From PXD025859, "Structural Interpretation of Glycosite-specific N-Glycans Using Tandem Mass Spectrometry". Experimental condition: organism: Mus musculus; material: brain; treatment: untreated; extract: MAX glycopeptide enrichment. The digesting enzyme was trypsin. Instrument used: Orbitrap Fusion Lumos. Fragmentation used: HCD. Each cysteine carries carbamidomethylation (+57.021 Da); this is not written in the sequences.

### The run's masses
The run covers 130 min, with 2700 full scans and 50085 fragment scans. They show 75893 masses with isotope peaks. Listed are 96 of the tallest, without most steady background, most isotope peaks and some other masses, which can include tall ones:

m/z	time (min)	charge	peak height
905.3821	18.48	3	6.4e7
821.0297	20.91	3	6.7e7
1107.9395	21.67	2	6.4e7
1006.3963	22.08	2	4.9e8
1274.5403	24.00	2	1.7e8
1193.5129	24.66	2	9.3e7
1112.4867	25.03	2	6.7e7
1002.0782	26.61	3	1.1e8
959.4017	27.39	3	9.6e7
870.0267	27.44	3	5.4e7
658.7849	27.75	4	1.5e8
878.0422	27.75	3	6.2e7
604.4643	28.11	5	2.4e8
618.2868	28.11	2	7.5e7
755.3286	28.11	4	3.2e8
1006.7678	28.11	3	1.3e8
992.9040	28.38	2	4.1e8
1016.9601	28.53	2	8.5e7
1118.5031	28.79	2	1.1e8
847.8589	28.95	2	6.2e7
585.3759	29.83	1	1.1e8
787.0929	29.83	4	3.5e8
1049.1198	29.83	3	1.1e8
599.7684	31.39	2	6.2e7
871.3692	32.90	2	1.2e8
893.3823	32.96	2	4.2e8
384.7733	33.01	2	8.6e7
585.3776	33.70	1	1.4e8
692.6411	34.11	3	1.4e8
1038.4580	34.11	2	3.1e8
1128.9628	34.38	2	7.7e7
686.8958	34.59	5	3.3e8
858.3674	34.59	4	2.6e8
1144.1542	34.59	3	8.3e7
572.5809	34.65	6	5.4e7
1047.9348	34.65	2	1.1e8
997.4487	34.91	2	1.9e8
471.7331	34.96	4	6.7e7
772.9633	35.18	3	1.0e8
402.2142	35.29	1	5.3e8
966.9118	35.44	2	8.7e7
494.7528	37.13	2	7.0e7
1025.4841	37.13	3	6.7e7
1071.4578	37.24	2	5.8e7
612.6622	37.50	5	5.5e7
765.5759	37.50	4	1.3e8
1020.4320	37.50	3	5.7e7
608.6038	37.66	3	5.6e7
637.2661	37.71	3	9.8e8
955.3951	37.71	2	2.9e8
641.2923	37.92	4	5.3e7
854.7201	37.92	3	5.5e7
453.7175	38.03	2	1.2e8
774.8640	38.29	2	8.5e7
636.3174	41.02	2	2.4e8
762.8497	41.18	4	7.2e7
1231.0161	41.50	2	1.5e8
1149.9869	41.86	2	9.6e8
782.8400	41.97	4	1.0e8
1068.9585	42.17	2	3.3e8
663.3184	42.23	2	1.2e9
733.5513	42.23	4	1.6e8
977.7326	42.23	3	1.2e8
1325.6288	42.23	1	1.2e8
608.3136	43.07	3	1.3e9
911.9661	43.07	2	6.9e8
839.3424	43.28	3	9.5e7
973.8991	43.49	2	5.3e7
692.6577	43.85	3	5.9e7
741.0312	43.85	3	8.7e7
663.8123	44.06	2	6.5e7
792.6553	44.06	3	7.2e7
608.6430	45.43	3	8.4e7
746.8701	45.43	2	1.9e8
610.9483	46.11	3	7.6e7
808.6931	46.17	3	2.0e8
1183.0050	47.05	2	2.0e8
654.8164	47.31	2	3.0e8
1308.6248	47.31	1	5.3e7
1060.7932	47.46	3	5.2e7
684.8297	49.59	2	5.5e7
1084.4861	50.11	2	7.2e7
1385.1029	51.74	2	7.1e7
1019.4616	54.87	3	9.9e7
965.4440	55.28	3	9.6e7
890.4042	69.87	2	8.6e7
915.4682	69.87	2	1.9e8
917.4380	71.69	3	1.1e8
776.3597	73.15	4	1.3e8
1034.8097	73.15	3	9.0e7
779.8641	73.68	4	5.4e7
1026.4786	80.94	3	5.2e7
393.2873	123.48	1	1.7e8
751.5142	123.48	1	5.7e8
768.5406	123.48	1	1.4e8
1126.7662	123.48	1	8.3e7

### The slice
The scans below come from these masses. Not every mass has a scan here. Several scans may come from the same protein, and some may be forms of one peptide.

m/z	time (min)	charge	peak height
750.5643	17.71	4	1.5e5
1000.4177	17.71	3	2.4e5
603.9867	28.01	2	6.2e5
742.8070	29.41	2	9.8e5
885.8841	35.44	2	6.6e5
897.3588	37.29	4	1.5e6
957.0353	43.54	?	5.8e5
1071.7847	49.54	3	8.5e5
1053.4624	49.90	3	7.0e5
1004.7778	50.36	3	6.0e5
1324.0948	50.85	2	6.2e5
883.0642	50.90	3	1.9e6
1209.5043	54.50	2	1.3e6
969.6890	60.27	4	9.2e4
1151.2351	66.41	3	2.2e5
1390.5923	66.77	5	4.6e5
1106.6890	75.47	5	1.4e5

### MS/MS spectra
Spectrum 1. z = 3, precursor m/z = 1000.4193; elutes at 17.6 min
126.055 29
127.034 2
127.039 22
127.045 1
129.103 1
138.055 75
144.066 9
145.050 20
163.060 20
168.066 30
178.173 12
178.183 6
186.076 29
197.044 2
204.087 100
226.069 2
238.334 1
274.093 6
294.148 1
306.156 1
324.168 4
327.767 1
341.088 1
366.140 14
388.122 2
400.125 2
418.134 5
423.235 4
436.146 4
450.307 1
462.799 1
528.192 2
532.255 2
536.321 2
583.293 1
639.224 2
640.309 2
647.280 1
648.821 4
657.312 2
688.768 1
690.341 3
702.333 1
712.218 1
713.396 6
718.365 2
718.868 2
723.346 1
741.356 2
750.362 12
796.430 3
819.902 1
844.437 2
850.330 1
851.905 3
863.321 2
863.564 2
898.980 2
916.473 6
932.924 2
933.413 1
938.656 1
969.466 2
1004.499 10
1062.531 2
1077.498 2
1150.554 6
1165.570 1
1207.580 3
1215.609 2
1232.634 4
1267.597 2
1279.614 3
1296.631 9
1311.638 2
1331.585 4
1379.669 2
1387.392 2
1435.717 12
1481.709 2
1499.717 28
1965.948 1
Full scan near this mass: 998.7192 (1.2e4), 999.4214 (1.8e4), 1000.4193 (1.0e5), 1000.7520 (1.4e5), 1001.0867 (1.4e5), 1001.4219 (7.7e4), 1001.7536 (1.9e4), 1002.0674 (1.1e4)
Annotation:
294.148	y2 +M[+15.9949]K
532.255	y4 +TH
647.280	y5 +D
324.168	b3 +VSH
423.235	b4 +V
536.321	b5 +L
129.103	y1-18
306.156	b3-18
138.055	oxonium HexNAc fragment
144.066	oxonium HexNAc fragment
168.066	oxonium HexNAc-2H2O
186.076	oxonium HexNAc-H2O
204.087	oxonium HexNAc
366.140	oxonium HexHexNAc
528.192	oxonium Hex2HexNAc
648.821	Y0^2
750.362	Y1^2
851.905	Y2^2
932.924	Y3^2
1296.631	Y0
1499.717	Y1
Likeliest peptide: VSHVLNDTHM[+15.9949]K plus an N-glycan near 1703 Da; its composition is open
Match confidence: fairly confident, 90%
Competing matches: none found
From: Plexin-C1 (Plxnc1, Q9QZC2)

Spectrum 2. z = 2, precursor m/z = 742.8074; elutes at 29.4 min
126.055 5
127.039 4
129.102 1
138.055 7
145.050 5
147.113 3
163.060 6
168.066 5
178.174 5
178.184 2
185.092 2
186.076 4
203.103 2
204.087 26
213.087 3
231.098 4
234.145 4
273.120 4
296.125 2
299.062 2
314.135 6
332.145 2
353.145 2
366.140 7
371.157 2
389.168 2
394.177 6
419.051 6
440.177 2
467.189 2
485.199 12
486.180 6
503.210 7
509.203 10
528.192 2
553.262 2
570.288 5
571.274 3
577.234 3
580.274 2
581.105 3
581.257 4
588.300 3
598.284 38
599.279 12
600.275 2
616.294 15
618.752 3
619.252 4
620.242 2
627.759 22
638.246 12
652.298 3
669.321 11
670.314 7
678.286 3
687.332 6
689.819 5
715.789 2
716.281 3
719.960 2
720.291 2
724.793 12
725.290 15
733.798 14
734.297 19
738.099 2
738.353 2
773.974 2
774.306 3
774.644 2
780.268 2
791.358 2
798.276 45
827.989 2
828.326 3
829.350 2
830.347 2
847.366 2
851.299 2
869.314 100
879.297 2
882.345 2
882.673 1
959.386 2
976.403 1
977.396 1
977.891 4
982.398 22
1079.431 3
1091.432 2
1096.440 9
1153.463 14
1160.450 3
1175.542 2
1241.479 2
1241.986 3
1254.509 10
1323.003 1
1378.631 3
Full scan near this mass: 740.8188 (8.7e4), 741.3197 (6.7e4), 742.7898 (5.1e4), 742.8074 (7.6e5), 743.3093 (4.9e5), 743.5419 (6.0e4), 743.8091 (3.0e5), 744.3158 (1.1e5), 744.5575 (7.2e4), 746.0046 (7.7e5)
Annotation:
147.113	y1 +K
234.145	y2 +S
394.177	y3 +C
509.203	y4 +D
638.246	y5 +E
798.276	y6 +C
869.314	y7 +A
982.398	y8 +I
1096.440	y9 +N
1153.463	y10 +G
577.234	y10^2
1254.509	y11 +T
627.759	y11^2
678.286	y12^2 +T
231.098	b2 +ET
332.145	b3 +T
389.168	b4 +G
503.210	b5 +N
616.294	b6 +I
687.332	b7 +A
847.366	b8 +C
976.403	b9 +E
1091.432	b10 +D
129.102	y1-18
620.242	y5-18
780.268	y6-18
851.299	y7-18
618.752	y11-18^2
619.252	y11-17^2
213.087	b2-18
314.135	b3-18
371.157	b4-18
485.199	b5-18
486.180	b5-17
598.284	b6-18
669.321	b7-18
829.350	b8-18
959.386	b9-17
203.103	a2
588.300	a6
733.798	precursor-18^2
734.297	precursor-17^2
273.120	internal TGN
Likeliest peptide: ETTGNIACEDCSK
Match confidence: confident, 99%
Competing matches: none found
From: Voltage-dependent calcium channel subunit alpha-2/delta-3 (Cacna2d3, Q9Z1L5)

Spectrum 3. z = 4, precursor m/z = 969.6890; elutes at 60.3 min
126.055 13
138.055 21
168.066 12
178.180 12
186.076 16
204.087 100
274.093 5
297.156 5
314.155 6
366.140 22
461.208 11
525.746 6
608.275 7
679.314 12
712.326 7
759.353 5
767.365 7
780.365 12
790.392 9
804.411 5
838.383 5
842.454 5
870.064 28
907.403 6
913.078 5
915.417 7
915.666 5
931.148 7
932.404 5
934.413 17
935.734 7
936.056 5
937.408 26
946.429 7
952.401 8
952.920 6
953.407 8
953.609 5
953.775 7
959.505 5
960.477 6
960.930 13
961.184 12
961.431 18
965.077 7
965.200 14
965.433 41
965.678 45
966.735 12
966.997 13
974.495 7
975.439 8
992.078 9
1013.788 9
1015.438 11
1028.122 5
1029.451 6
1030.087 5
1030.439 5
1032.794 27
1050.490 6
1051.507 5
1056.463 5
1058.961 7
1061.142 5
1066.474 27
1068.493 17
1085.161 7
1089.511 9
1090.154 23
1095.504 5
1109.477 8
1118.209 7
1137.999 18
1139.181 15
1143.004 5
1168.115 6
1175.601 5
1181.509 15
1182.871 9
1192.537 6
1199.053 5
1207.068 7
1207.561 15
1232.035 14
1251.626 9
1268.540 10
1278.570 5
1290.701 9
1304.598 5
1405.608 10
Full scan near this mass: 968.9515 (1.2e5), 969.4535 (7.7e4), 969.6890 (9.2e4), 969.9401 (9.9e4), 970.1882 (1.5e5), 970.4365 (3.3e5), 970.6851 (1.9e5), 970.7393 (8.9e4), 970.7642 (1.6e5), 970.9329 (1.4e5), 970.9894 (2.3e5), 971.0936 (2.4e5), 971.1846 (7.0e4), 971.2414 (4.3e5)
Annotation:
1304.598	y24^2
870.064	y24^3
946.429	y26^3 +TQ
975.439	y27^3 +S
1013.788	y28^3 +D
1032.794	y29^3 +G
1066.474	y30^3 +T
1090.154	y31^3 +A
1139.181	y32^3 +F
461.208	b4
608.275	b5 +F
679.314	b6 +A
780.365	b7 +T
952.401	b9 +GD
1268.540	b12 +STQ
838.383	b25^3
1095.504	b32^3
314.155	b3-18
965.433	precursor-17^4
953.407	b9 13C
965.678	precursor-17^4 13C
Likeliest peptide: MSLEFATGDSTQPN[+0.9840]GGLSHTGTPKPPGVQM[+15.9949]DQPCCR
Match confidence: doubtful, 30%
Competing matches: MSLEFATGDSTQPNGGLSHTGTPKPPGVQ[+0.9840]M[+15.9949]DQPCCR, doubtful, 15%; MSLEFATGDSTQPNGGLSHTGTPKPPGVQM[+15.9949]DQ[+0.9840]PCCR, doubtful, 15%; MSLEFATGDSTQPNGGLSHTGTPKPPGVQM[+15.9949]DQPCCR[+0.9840], doubtful, 5%
The peaks do not settle the modification site.
From: Endophilin-A1 (Sh3gl2, Q62420), if the peptide is right

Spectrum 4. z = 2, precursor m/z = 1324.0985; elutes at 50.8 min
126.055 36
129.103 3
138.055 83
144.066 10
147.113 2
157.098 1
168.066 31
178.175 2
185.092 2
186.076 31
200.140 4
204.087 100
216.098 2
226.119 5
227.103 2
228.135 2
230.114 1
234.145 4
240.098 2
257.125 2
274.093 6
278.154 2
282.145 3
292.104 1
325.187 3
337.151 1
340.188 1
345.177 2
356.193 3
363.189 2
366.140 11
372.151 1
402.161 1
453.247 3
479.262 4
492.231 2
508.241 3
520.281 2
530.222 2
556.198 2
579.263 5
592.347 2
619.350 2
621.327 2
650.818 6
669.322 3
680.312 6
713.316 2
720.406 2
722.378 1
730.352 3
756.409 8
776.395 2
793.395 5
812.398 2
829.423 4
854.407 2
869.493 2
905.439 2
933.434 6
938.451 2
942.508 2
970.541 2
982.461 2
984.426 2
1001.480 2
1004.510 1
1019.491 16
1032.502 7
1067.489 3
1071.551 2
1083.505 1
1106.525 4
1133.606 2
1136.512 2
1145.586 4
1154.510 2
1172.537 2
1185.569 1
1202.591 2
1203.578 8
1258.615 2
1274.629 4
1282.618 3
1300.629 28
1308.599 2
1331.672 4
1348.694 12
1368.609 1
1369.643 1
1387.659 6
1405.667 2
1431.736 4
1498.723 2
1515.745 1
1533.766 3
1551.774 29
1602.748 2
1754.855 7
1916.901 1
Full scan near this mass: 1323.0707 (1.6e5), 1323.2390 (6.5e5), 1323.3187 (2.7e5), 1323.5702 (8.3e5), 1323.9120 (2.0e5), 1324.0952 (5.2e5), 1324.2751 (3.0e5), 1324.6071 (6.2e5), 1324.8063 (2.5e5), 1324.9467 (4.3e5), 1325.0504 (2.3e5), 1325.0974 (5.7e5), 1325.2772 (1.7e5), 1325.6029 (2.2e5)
Annotation:
147.113	y1 +K
278.154	y2 +M
520.281	y4 +IE
619.350	y5 +V
756.409	y6 +H
869.493	y7 +L
970.541	y8 +T
1133.606	y9 +Y
216.098	b2 +TN
730.352	b6
829.423	b7 +V
942.508	b8 +I
1071.551	b9 +E
1202.591	b10 +M
129.103	y1-18
812.398	b7-17
1185.569	b10-17
138.055	oxonium HexNAc fragment
144.066	oxonium HexNAc fragment
168.066	oxonium HexNAc-2H2O
186.076	oxonium HexNAc-H2O
204.087	oxonium HexNAc
366.140	oxonium HexHexNAc
776.395	Y1^2
1348.694	Y0
1551.774	Y1
1754.855	Y2
1916.901	Y3
479.262	internal HVIE
Likeliest peptide: TNYTLHVIEMK carrying about 1298 Da of N-glycan of unsettled composition
Match confidence: fairly confident, 90%
Competing matches: none found
From: Glutamate receptor 1 (Gria1, P23818)

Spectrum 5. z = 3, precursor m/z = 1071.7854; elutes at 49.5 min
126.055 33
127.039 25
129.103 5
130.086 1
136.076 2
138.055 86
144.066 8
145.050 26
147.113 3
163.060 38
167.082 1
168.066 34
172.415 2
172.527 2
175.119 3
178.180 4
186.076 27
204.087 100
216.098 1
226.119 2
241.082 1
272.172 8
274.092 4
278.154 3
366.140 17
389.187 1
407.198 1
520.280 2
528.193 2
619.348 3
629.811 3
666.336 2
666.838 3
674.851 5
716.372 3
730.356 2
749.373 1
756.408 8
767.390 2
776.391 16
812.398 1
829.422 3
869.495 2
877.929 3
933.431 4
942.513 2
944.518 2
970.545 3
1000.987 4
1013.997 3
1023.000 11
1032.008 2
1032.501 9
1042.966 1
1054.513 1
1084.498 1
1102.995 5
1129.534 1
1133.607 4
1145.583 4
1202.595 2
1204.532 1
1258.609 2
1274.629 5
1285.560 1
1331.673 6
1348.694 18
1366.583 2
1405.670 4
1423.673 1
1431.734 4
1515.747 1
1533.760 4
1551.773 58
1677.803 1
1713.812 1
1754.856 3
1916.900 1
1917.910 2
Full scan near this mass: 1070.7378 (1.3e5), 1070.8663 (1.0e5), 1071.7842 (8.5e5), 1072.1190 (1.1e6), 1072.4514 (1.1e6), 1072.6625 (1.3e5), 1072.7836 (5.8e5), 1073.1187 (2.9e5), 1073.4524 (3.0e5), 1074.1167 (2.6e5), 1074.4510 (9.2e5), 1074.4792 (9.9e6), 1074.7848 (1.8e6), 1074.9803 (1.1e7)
Annotation:
147.113	y1 +K
278.154	y2 +M
407.198	y3 +E
520.280	y4 +I
619.348	y5 +V
756.408	y6 +H
869.495	y7 +L
970.545	y8 +T
1133.607	y9 +Y
216.098	b2 +TN
730.356	b6
829.422	b7 +V
942.513	b8 +I
1202.595	b10 +EM
129.103	y1-18
130.086	y1-17
389.187	y3-18
812.398	b7-17
1054.513	b9-17
138.055	oxonium HexNAc fragment
144.066	oxonium HexNAc fragment
168.066	oxonium HexNAc-2H2O
186.076	oxonium HexNAc-H2O
204.087	oxonium HexNAc
366.140	oxonium HexHexNAc
528.193	oxonium Hex2HexNAc
674.851	Y0^2
776.391	Y1^2
877.929	Y2^2
1348.694	Y0
1551.773	Y1
1754.856	Y2
1916.900	Y3
136.076	Imm-Y
1917.910	Y3 13C
Likeliest peptide: TN[+1864.6342]YTLHVIEMK
Match confidence: fairly confident, 90%
Competing matches: none found
From: Glutamate receptor 1 (Gria1, P23818)

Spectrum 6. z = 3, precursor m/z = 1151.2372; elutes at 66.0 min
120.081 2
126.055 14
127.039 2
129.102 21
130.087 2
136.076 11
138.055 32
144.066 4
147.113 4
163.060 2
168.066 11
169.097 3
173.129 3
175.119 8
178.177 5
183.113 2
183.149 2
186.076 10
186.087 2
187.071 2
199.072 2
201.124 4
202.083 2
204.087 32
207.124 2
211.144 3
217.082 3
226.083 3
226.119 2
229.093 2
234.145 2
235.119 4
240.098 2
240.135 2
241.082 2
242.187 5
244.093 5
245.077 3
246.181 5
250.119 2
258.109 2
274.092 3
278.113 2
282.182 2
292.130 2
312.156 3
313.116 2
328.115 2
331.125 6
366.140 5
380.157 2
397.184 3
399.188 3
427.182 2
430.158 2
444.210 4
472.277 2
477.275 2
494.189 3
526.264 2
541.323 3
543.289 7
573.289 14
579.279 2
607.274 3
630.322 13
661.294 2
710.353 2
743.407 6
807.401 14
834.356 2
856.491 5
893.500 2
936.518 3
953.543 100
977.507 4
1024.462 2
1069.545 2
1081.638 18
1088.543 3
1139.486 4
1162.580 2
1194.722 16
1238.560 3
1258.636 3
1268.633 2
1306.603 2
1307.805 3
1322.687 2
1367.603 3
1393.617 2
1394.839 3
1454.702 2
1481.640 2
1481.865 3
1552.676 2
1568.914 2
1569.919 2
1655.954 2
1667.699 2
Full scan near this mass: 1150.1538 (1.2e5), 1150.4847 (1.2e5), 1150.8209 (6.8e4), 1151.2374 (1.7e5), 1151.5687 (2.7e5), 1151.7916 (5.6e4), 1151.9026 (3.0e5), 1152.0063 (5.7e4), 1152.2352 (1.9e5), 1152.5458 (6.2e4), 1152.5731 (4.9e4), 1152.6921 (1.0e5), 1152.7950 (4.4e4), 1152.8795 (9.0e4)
Annotation:
175.119	y1 +R
543.289	y5
630.322	y6 +S
743.407	y7 +I
856.491	y8 +L
953.543	y9 +P
477.275	y9^2
1081.638	y10 +K
541.323	y10^2
1194.722	y11 +L
1307.805	y12 +I
1394.839	y13 +S
1481.865	y14 +S
1568.914	y15 +S
201.124	b2 +IS
444.210	b4 +EN
607.274	b5 +Y
1024.462	b9
1139.486	b10 +D
1238.560	b11 +V
1367.603	b12 +E
1481.640	b13 +N
1552.676	b14 +A
1667.699	b15 +D
834.356	b15^2
526.264	y5-17
936.518	y9-17
977.507	y19-17^2
183.113	b2-18
312.156	b3-18
427.182	b4-17
173.129	a2
579.279	a5
169.097	internal PA
183.149	internal PL-28
186.087	internal NA
187.071	internal AD
199.072	internal SE-18
211.144	internal PL
217.082	internal SE
226.083	internal EN-18
240.135	internal PAA
242.187	internal LK
244.093	internal EN
245.077	internal DE
250.119	internal NY-28
278.113	internal NY
313.116	internal SEN-18
331.125	internal SEN
430.158	internal ENAD
494.189	internal SENY
136.076	Imm-Y
1569.919	y15 13C
Likeliest peptide: ISENYSDKSDVENADESSSSILKPLISPAAER
Match confidence: confident, 99%
Competing matches: none found
From: Electrogenic sodium bicarbonate cotransporter 1 (Slc4a4, O88343)

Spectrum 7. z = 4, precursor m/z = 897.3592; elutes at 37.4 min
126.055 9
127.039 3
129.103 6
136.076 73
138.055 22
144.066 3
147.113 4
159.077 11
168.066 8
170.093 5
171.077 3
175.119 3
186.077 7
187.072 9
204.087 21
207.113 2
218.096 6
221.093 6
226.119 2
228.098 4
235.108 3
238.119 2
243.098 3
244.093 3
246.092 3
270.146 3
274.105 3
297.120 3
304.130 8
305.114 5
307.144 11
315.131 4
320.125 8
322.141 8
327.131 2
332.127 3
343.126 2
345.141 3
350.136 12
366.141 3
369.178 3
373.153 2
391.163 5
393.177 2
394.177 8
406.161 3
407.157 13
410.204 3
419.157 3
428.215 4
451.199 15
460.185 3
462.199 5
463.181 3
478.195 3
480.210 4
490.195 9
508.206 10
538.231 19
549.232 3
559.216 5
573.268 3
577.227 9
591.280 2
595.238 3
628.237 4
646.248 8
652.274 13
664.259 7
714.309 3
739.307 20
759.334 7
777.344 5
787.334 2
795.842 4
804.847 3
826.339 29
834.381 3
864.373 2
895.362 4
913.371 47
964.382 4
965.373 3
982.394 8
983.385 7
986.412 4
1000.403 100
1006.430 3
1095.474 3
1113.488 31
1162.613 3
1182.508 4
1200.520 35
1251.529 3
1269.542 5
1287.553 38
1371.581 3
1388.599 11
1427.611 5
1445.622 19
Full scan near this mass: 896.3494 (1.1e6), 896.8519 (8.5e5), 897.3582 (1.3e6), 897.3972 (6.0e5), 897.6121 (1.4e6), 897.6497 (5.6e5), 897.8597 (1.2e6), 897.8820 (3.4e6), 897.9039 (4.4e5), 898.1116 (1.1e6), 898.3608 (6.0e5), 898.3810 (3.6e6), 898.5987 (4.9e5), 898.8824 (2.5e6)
Annotation:
175.119	y1 +R
834.381	y6
1006.430	y8 +GD
1200.520	y10 +GH
1371.581	y13 +GGG
986.412	y19^2
246.092	b2 +NM
1182.508	y10-18
218.096	a2
136.076	Imm-Y
Likeliest peptide: NMYSGGENVQM[+15.9949]N[+0.9840]GDTPHDGGHGGGGHGDCEELQR
Match confidence: doubtful, 30%
Competing matches: NMYSGGEN[+0.9840]VQM[+15.9949]NGDTPHDGGHGGGGHGDCEELQR, doubtful, 5%
From: Electrogenic sodium bicarbonate cotransporter 1 (Slc4a4, O88343), if the peptide is right

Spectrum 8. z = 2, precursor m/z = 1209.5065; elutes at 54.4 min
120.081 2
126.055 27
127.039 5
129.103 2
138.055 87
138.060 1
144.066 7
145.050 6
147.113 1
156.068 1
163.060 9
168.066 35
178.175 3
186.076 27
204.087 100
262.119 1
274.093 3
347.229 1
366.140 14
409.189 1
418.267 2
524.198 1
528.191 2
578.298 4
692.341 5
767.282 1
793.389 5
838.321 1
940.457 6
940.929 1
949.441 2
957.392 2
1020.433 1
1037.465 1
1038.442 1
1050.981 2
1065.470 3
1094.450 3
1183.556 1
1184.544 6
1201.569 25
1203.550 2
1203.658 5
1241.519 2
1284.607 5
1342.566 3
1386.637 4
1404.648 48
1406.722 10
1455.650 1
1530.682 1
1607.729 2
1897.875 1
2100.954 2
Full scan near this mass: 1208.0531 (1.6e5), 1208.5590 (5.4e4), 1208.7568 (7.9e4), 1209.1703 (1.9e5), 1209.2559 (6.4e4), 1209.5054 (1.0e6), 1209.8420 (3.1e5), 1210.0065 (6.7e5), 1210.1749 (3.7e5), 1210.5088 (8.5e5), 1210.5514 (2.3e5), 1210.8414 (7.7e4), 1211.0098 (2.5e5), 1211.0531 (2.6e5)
Annotation:
147.113	y1 +K
347.229	y3 +SL
418.267	y4 +A
578.298	y5 +C
692.341	y6 +N
793.389	y7 +T
940.457	y8 +F
262.119	b2 +FN
409.189	b3 +F
129.103	y1-18
767.282	b6-17
838.321	b7-17
1038.442	b9-17
138.055	oxonium HexNAc fragment
144.066	oxonium HexNAc fragment
168.066	oxonium HexNAc-2H2O
186.076	oxonium HexNAc-H2O
204.087	oxonium HexNAc
366.140	oxonium HexHexNAc
528.191	oxonium Hex2HexNAc
1201.569	Y0
1404.648	Y1
1607.729	Y2
120.081	Imm-F
Likeliest peptide: FN[+1216.4229]FTNCASLK
Match confidence: fairly confident, 90%
Competing matches: none found
From: Plexin-C1 (Plxnc1, Q9QZC2)

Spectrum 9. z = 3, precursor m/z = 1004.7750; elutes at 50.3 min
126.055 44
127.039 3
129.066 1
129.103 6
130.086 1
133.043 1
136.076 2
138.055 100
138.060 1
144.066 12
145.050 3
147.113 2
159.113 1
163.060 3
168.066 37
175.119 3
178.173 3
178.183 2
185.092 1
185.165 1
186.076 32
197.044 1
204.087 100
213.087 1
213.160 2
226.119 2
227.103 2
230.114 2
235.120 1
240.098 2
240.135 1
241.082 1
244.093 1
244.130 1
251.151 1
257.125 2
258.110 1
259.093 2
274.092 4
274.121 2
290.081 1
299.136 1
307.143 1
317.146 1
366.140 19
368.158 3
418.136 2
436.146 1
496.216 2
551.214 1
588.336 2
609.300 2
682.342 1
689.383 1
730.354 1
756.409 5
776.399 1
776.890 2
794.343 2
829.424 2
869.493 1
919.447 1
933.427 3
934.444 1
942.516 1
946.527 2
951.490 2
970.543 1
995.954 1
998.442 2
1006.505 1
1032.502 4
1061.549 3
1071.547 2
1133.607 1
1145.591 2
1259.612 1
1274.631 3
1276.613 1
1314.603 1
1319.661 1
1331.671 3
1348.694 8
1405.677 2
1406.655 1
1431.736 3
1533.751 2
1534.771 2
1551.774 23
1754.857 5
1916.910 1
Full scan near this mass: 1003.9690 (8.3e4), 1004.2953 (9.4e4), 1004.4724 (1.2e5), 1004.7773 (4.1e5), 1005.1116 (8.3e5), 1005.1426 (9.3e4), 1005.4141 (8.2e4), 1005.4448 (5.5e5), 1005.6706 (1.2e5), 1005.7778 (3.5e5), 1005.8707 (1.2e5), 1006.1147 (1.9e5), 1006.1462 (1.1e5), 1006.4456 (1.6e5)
Annotation:
147.113	y1 +K
756.409	y6
869.493	y7 +L
970.543	y8 +T
1133.607	y9 +Y
730.354	b6
829.424	b7 +V
942.516	b8 +I
1071.547	b9 +E
129.103	y1-18
130.086	y1-17
138.055	oxonium HexNAc fragment
144.066	oxonium HexNAc fragment
168.066	oxonium HexNAc-2H2O
186.076	oxonium HexNAc-H2O
204.087	oxonium HexNAc
366.140	oxonium HexHexNAc
776.399	Y1^2
1348.694	Y0
1551.774	Y1
1754.857	Y2
1916.910	Y3
185.165	internal VI-28
213.160	internal VI
251.151	internal LH
136.076	Imm-Y
Likeliest peptide: TN[+1663.6082]YTLHVIEMK
Match confidence: fairly confident, 90%
Competing matches: none found
From: Glutamate receptor 1 (Gria1, P23818)

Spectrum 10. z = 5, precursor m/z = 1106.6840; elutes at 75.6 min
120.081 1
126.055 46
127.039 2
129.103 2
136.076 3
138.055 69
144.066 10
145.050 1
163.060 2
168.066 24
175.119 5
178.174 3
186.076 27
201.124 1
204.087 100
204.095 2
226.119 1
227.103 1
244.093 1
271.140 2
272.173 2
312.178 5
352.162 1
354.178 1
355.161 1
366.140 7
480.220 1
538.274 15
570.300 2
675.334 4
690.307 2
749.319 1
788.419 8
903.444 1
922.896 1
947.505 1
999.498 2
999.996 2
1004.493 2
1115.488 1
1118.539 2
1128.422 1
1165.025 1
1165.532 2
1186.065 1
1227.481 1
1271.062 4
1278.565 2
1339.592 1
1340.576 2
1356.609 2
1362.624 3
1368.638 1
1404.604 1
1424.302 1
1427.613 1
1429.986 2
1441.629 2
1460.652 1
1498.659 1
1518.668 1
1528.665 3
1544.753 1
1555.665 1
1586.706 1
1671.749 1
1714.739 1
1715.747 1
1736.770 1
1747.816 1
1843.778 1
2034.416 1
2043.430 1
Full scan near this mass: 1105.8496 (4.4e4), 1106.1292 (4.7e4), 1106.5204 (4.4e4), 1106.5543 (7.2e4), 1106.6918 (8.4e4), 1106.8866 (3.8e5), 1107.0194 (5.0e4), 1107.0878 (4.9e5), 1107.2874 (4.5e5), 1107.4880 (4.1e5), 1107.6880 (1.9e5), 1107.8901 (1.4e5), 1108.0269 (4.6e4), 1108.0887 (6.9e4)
Annotation: none
Likeliest peptide: no confident match

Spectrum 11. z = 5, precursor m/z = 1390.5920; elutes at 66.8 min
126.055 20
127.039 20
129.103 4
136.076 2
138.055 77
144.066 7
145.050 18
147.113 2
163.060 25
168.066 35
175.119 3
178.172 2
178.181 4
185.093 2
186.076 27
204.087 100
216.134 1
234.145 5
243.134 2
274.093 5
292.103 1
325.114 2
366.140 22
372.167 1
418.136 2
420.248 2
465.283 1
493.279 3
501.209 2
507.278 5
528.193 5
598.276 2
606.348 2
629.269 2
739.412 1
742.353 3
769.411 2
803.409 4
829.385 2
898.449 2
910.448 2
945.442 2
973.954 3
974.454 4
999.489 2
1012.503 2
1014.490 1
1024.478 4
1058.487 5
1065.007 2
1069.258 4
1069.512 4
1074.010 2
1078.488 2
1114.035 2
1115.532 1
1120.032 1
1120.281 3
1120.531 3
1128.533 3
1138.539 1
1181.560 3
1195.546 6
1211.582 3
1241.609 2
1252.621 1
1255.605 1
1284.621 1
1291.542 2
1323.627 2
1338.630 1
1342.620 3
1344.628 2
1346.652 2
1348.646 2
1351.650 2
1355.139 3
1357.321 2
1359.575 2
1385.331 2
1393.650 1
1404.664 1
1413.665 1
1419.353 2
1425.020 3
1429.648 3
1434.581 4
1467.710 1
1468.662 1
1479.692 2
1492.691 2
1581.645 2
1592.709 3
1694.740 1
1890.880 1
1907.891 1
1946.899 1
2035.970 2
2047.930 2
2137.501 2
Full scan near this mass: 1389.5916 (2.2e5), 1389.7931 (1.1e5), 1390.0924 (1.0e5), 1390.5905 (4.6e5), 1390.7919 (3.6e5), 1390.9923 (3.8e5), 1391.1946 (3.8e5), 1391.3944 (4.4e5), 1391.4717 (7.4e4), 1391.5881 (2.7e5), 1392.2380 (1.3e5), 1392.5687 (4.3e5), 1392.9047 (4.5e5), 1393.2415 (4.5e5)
Annotation:
147.113	y1 +K
234.145	y2 +S
420.248	y4 +SV
507.278	y5 +S
606.348	y6 +V
769.411	y7 +Y
898.449	y8 +E
1058.487	y9 +C
1195.546	y10 +H
598.276	y10^2
1342.620	y11 +F
1429.648	y12 +S
1592.709	y13 +Y
945.442	y16^2 +PSI
1946.899	y17 +G
973.954	y17^2
2047.930	y18 +T
1024.478	y18^2
1074.010	y19^2 +V
1181.560	y21^2 +SQ
243.134	b2 +LE
493.279	b4 +IH
129.103	y1-18
216.134	y2-18
1065.007	y19-18^2
465.283	a4
138.055	oxonium HexNAc fragment
144.066	oxonium HexNAc fragment
168.066	oxonium HexNAc-2H2O
186.076	oxonium HexNAc-H2O
204.087	oxonium HexNAc
274.093	oxonium NeuAc-H2O
292.103	oxonium NeuAc
366.140	oxonium HexHexNAc
528.193	oxonium Hex2HexNAc
1357.321	Y1^3
1425.020	Y2^3
185.093	internal PS
372.167	internal SFH
136.076	Imm-Y
974.454	y17^2 13C
Likeliest peptide: LEIHSNGSVAHFNVSQVTGPSIYSFHCEYVSSVSK, glycosylated (about 3082 Da of glycan, composition uncertain)
Match confidence: fairly confident, 90%
Competing matches: none found
From: V-type proton ATPase subunit S1 (Atp6ap1, Q9R1Q9)

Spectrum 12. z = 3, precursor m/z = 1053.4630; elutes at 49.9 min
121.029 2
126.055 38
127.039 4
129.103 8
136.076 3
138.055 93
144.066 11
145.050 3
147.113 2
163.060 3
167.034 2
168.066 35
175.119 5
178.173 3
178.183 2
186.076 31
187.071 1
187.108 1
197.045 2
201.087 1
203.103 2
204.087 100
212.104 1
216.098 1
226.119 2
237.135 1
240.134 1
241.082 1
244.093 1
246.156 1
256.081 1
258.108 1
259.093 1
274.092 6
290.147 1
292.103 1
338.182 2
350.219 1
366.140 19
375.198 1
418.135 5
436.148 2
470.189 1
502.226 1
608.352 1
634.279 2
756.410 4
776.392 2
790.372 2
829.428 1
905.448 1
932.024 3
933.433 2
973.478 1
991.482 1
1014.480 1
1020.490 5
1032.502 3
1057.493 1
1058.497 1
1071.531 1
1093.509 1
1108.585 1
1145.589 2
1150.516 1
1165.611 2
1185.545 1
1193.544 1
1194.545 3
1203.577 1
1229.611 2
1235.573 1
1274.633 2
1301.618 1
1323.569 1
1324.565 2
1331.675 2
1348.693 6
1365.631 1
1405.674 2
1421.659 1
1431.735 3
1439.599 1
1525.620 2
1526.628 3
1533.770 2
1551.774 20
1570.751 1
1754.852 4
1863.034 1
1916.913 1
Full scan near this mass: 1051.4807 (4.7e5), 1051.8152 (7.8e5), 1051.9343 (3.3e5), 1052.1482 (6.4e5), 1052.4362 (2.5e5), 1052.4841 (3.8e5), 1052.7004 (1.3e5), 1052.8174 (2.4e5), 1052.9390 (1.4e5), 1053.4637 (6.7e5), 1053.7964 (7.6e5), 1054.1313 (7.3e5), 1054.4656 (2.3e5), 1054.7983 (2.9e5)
Annotation:
147.113	y1 +K
756.410	y6
216.098	b2 +TN
829.428	b7
129.103	y1-18
138.055	oxonium HexNAc fragment
144.066	oxonium HexNAc fragment
168.066	oxonium HexNAc-2H2O
186.076	oxonium HexNAc-H2O
204.087	oxonium HexNAc
366.140	oxonium HexHexNAc
776.392	Y1^2
1348.693	Y0
1551.774	Y1
1754.852	Y2
1916.913	Y3
237.135	internal HV
350.219	internal LHV
136.076	Imm-Y
Likeliest peptide: TNYTLHVIEMK plus an N-glycan near 1810 Da; its composition is open
Match confidence: fairly confident, 90%
Competing matches: none found
From: Glutamate receptor 1 (Gria1, P23818)

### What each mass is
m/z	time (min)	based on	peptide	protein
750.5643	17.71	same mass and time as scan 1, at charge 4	VSHVLNDTHM[+15.9949]K carrying about 1703 Da of N-glycan of unsettled composition	Plxnc1
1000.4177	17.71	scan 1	VSHVLNDTHM[+15.9949]K with an N-glycan of about 1703 Da, composition not settled	Plxnc1
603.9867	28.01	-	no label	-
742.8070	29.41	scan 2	ETTGNIACEDCSK	Cacna2d3
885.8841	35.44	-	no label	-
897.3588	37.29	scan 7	NMYSGGENVQM[+15.9949]N[+0.9840]GDTPHDGGHGGGGHGDCEELQR (only a guess)	Slc4a4, if the peptide is right
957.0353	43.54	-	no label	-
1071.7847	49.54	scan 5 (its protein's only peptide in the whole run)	TN[+1864.6342]YTLHVIEMK	Gria1 (rests on one peptide)
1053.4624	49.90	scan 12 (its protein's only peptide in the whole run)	TNYTLHVIEMK carrying about 1810 Da of N-glycan of unsettled composition	Gria1 (rests on one peptide)
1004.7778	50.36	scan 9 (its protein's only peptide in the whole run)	TN[+1663.6082]YTLHVIEMK	Gria1 (rests on one peptide)
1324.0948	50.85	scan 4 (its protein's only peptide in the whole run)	TNYTLHVIEMK with an N-glycan of about 1298 Da, composition not settled	Gria1 (rests on one peptide)
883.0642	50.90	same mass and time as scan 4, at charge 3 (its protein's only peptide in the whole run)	TNYTLHVIEMK, glycosylated (about 1298 Da of glycan, composition uncertain)	Gria1 (rests on one peptide)
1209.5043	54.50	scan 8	FN[+1216.4229]FTNCASLK	Plxnc1
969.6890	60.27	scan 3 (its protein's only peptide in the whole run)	MSLEFATGDSTQPN[+0.9840]GGLSHTGTPKPPGVQM[+15.9949]DQPCCR (only a guess)	Sh3gl2, if the peptide is right (rests on one peptide)
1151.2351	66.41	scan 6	ISENYSDKSDVENADESSSSILKPLISPAAER	Slc4a4
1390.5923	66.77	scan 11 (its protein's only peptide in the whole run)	LEIHSNGSVAHFNVSQVTGPSIYSFHCEYVSSVSK carrying about 3082 Da of N-glycan of unsettled composition	Atp6ap1 (rests on one peptide)
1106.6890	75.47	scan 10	no label	-

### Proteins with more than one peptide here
- Scans 1 and 8: 2 peptides of Plexin-C1 (Plxnc1, Q9QZC2). These scans cover residues 586-595 and 712-722 of its 1574 residues.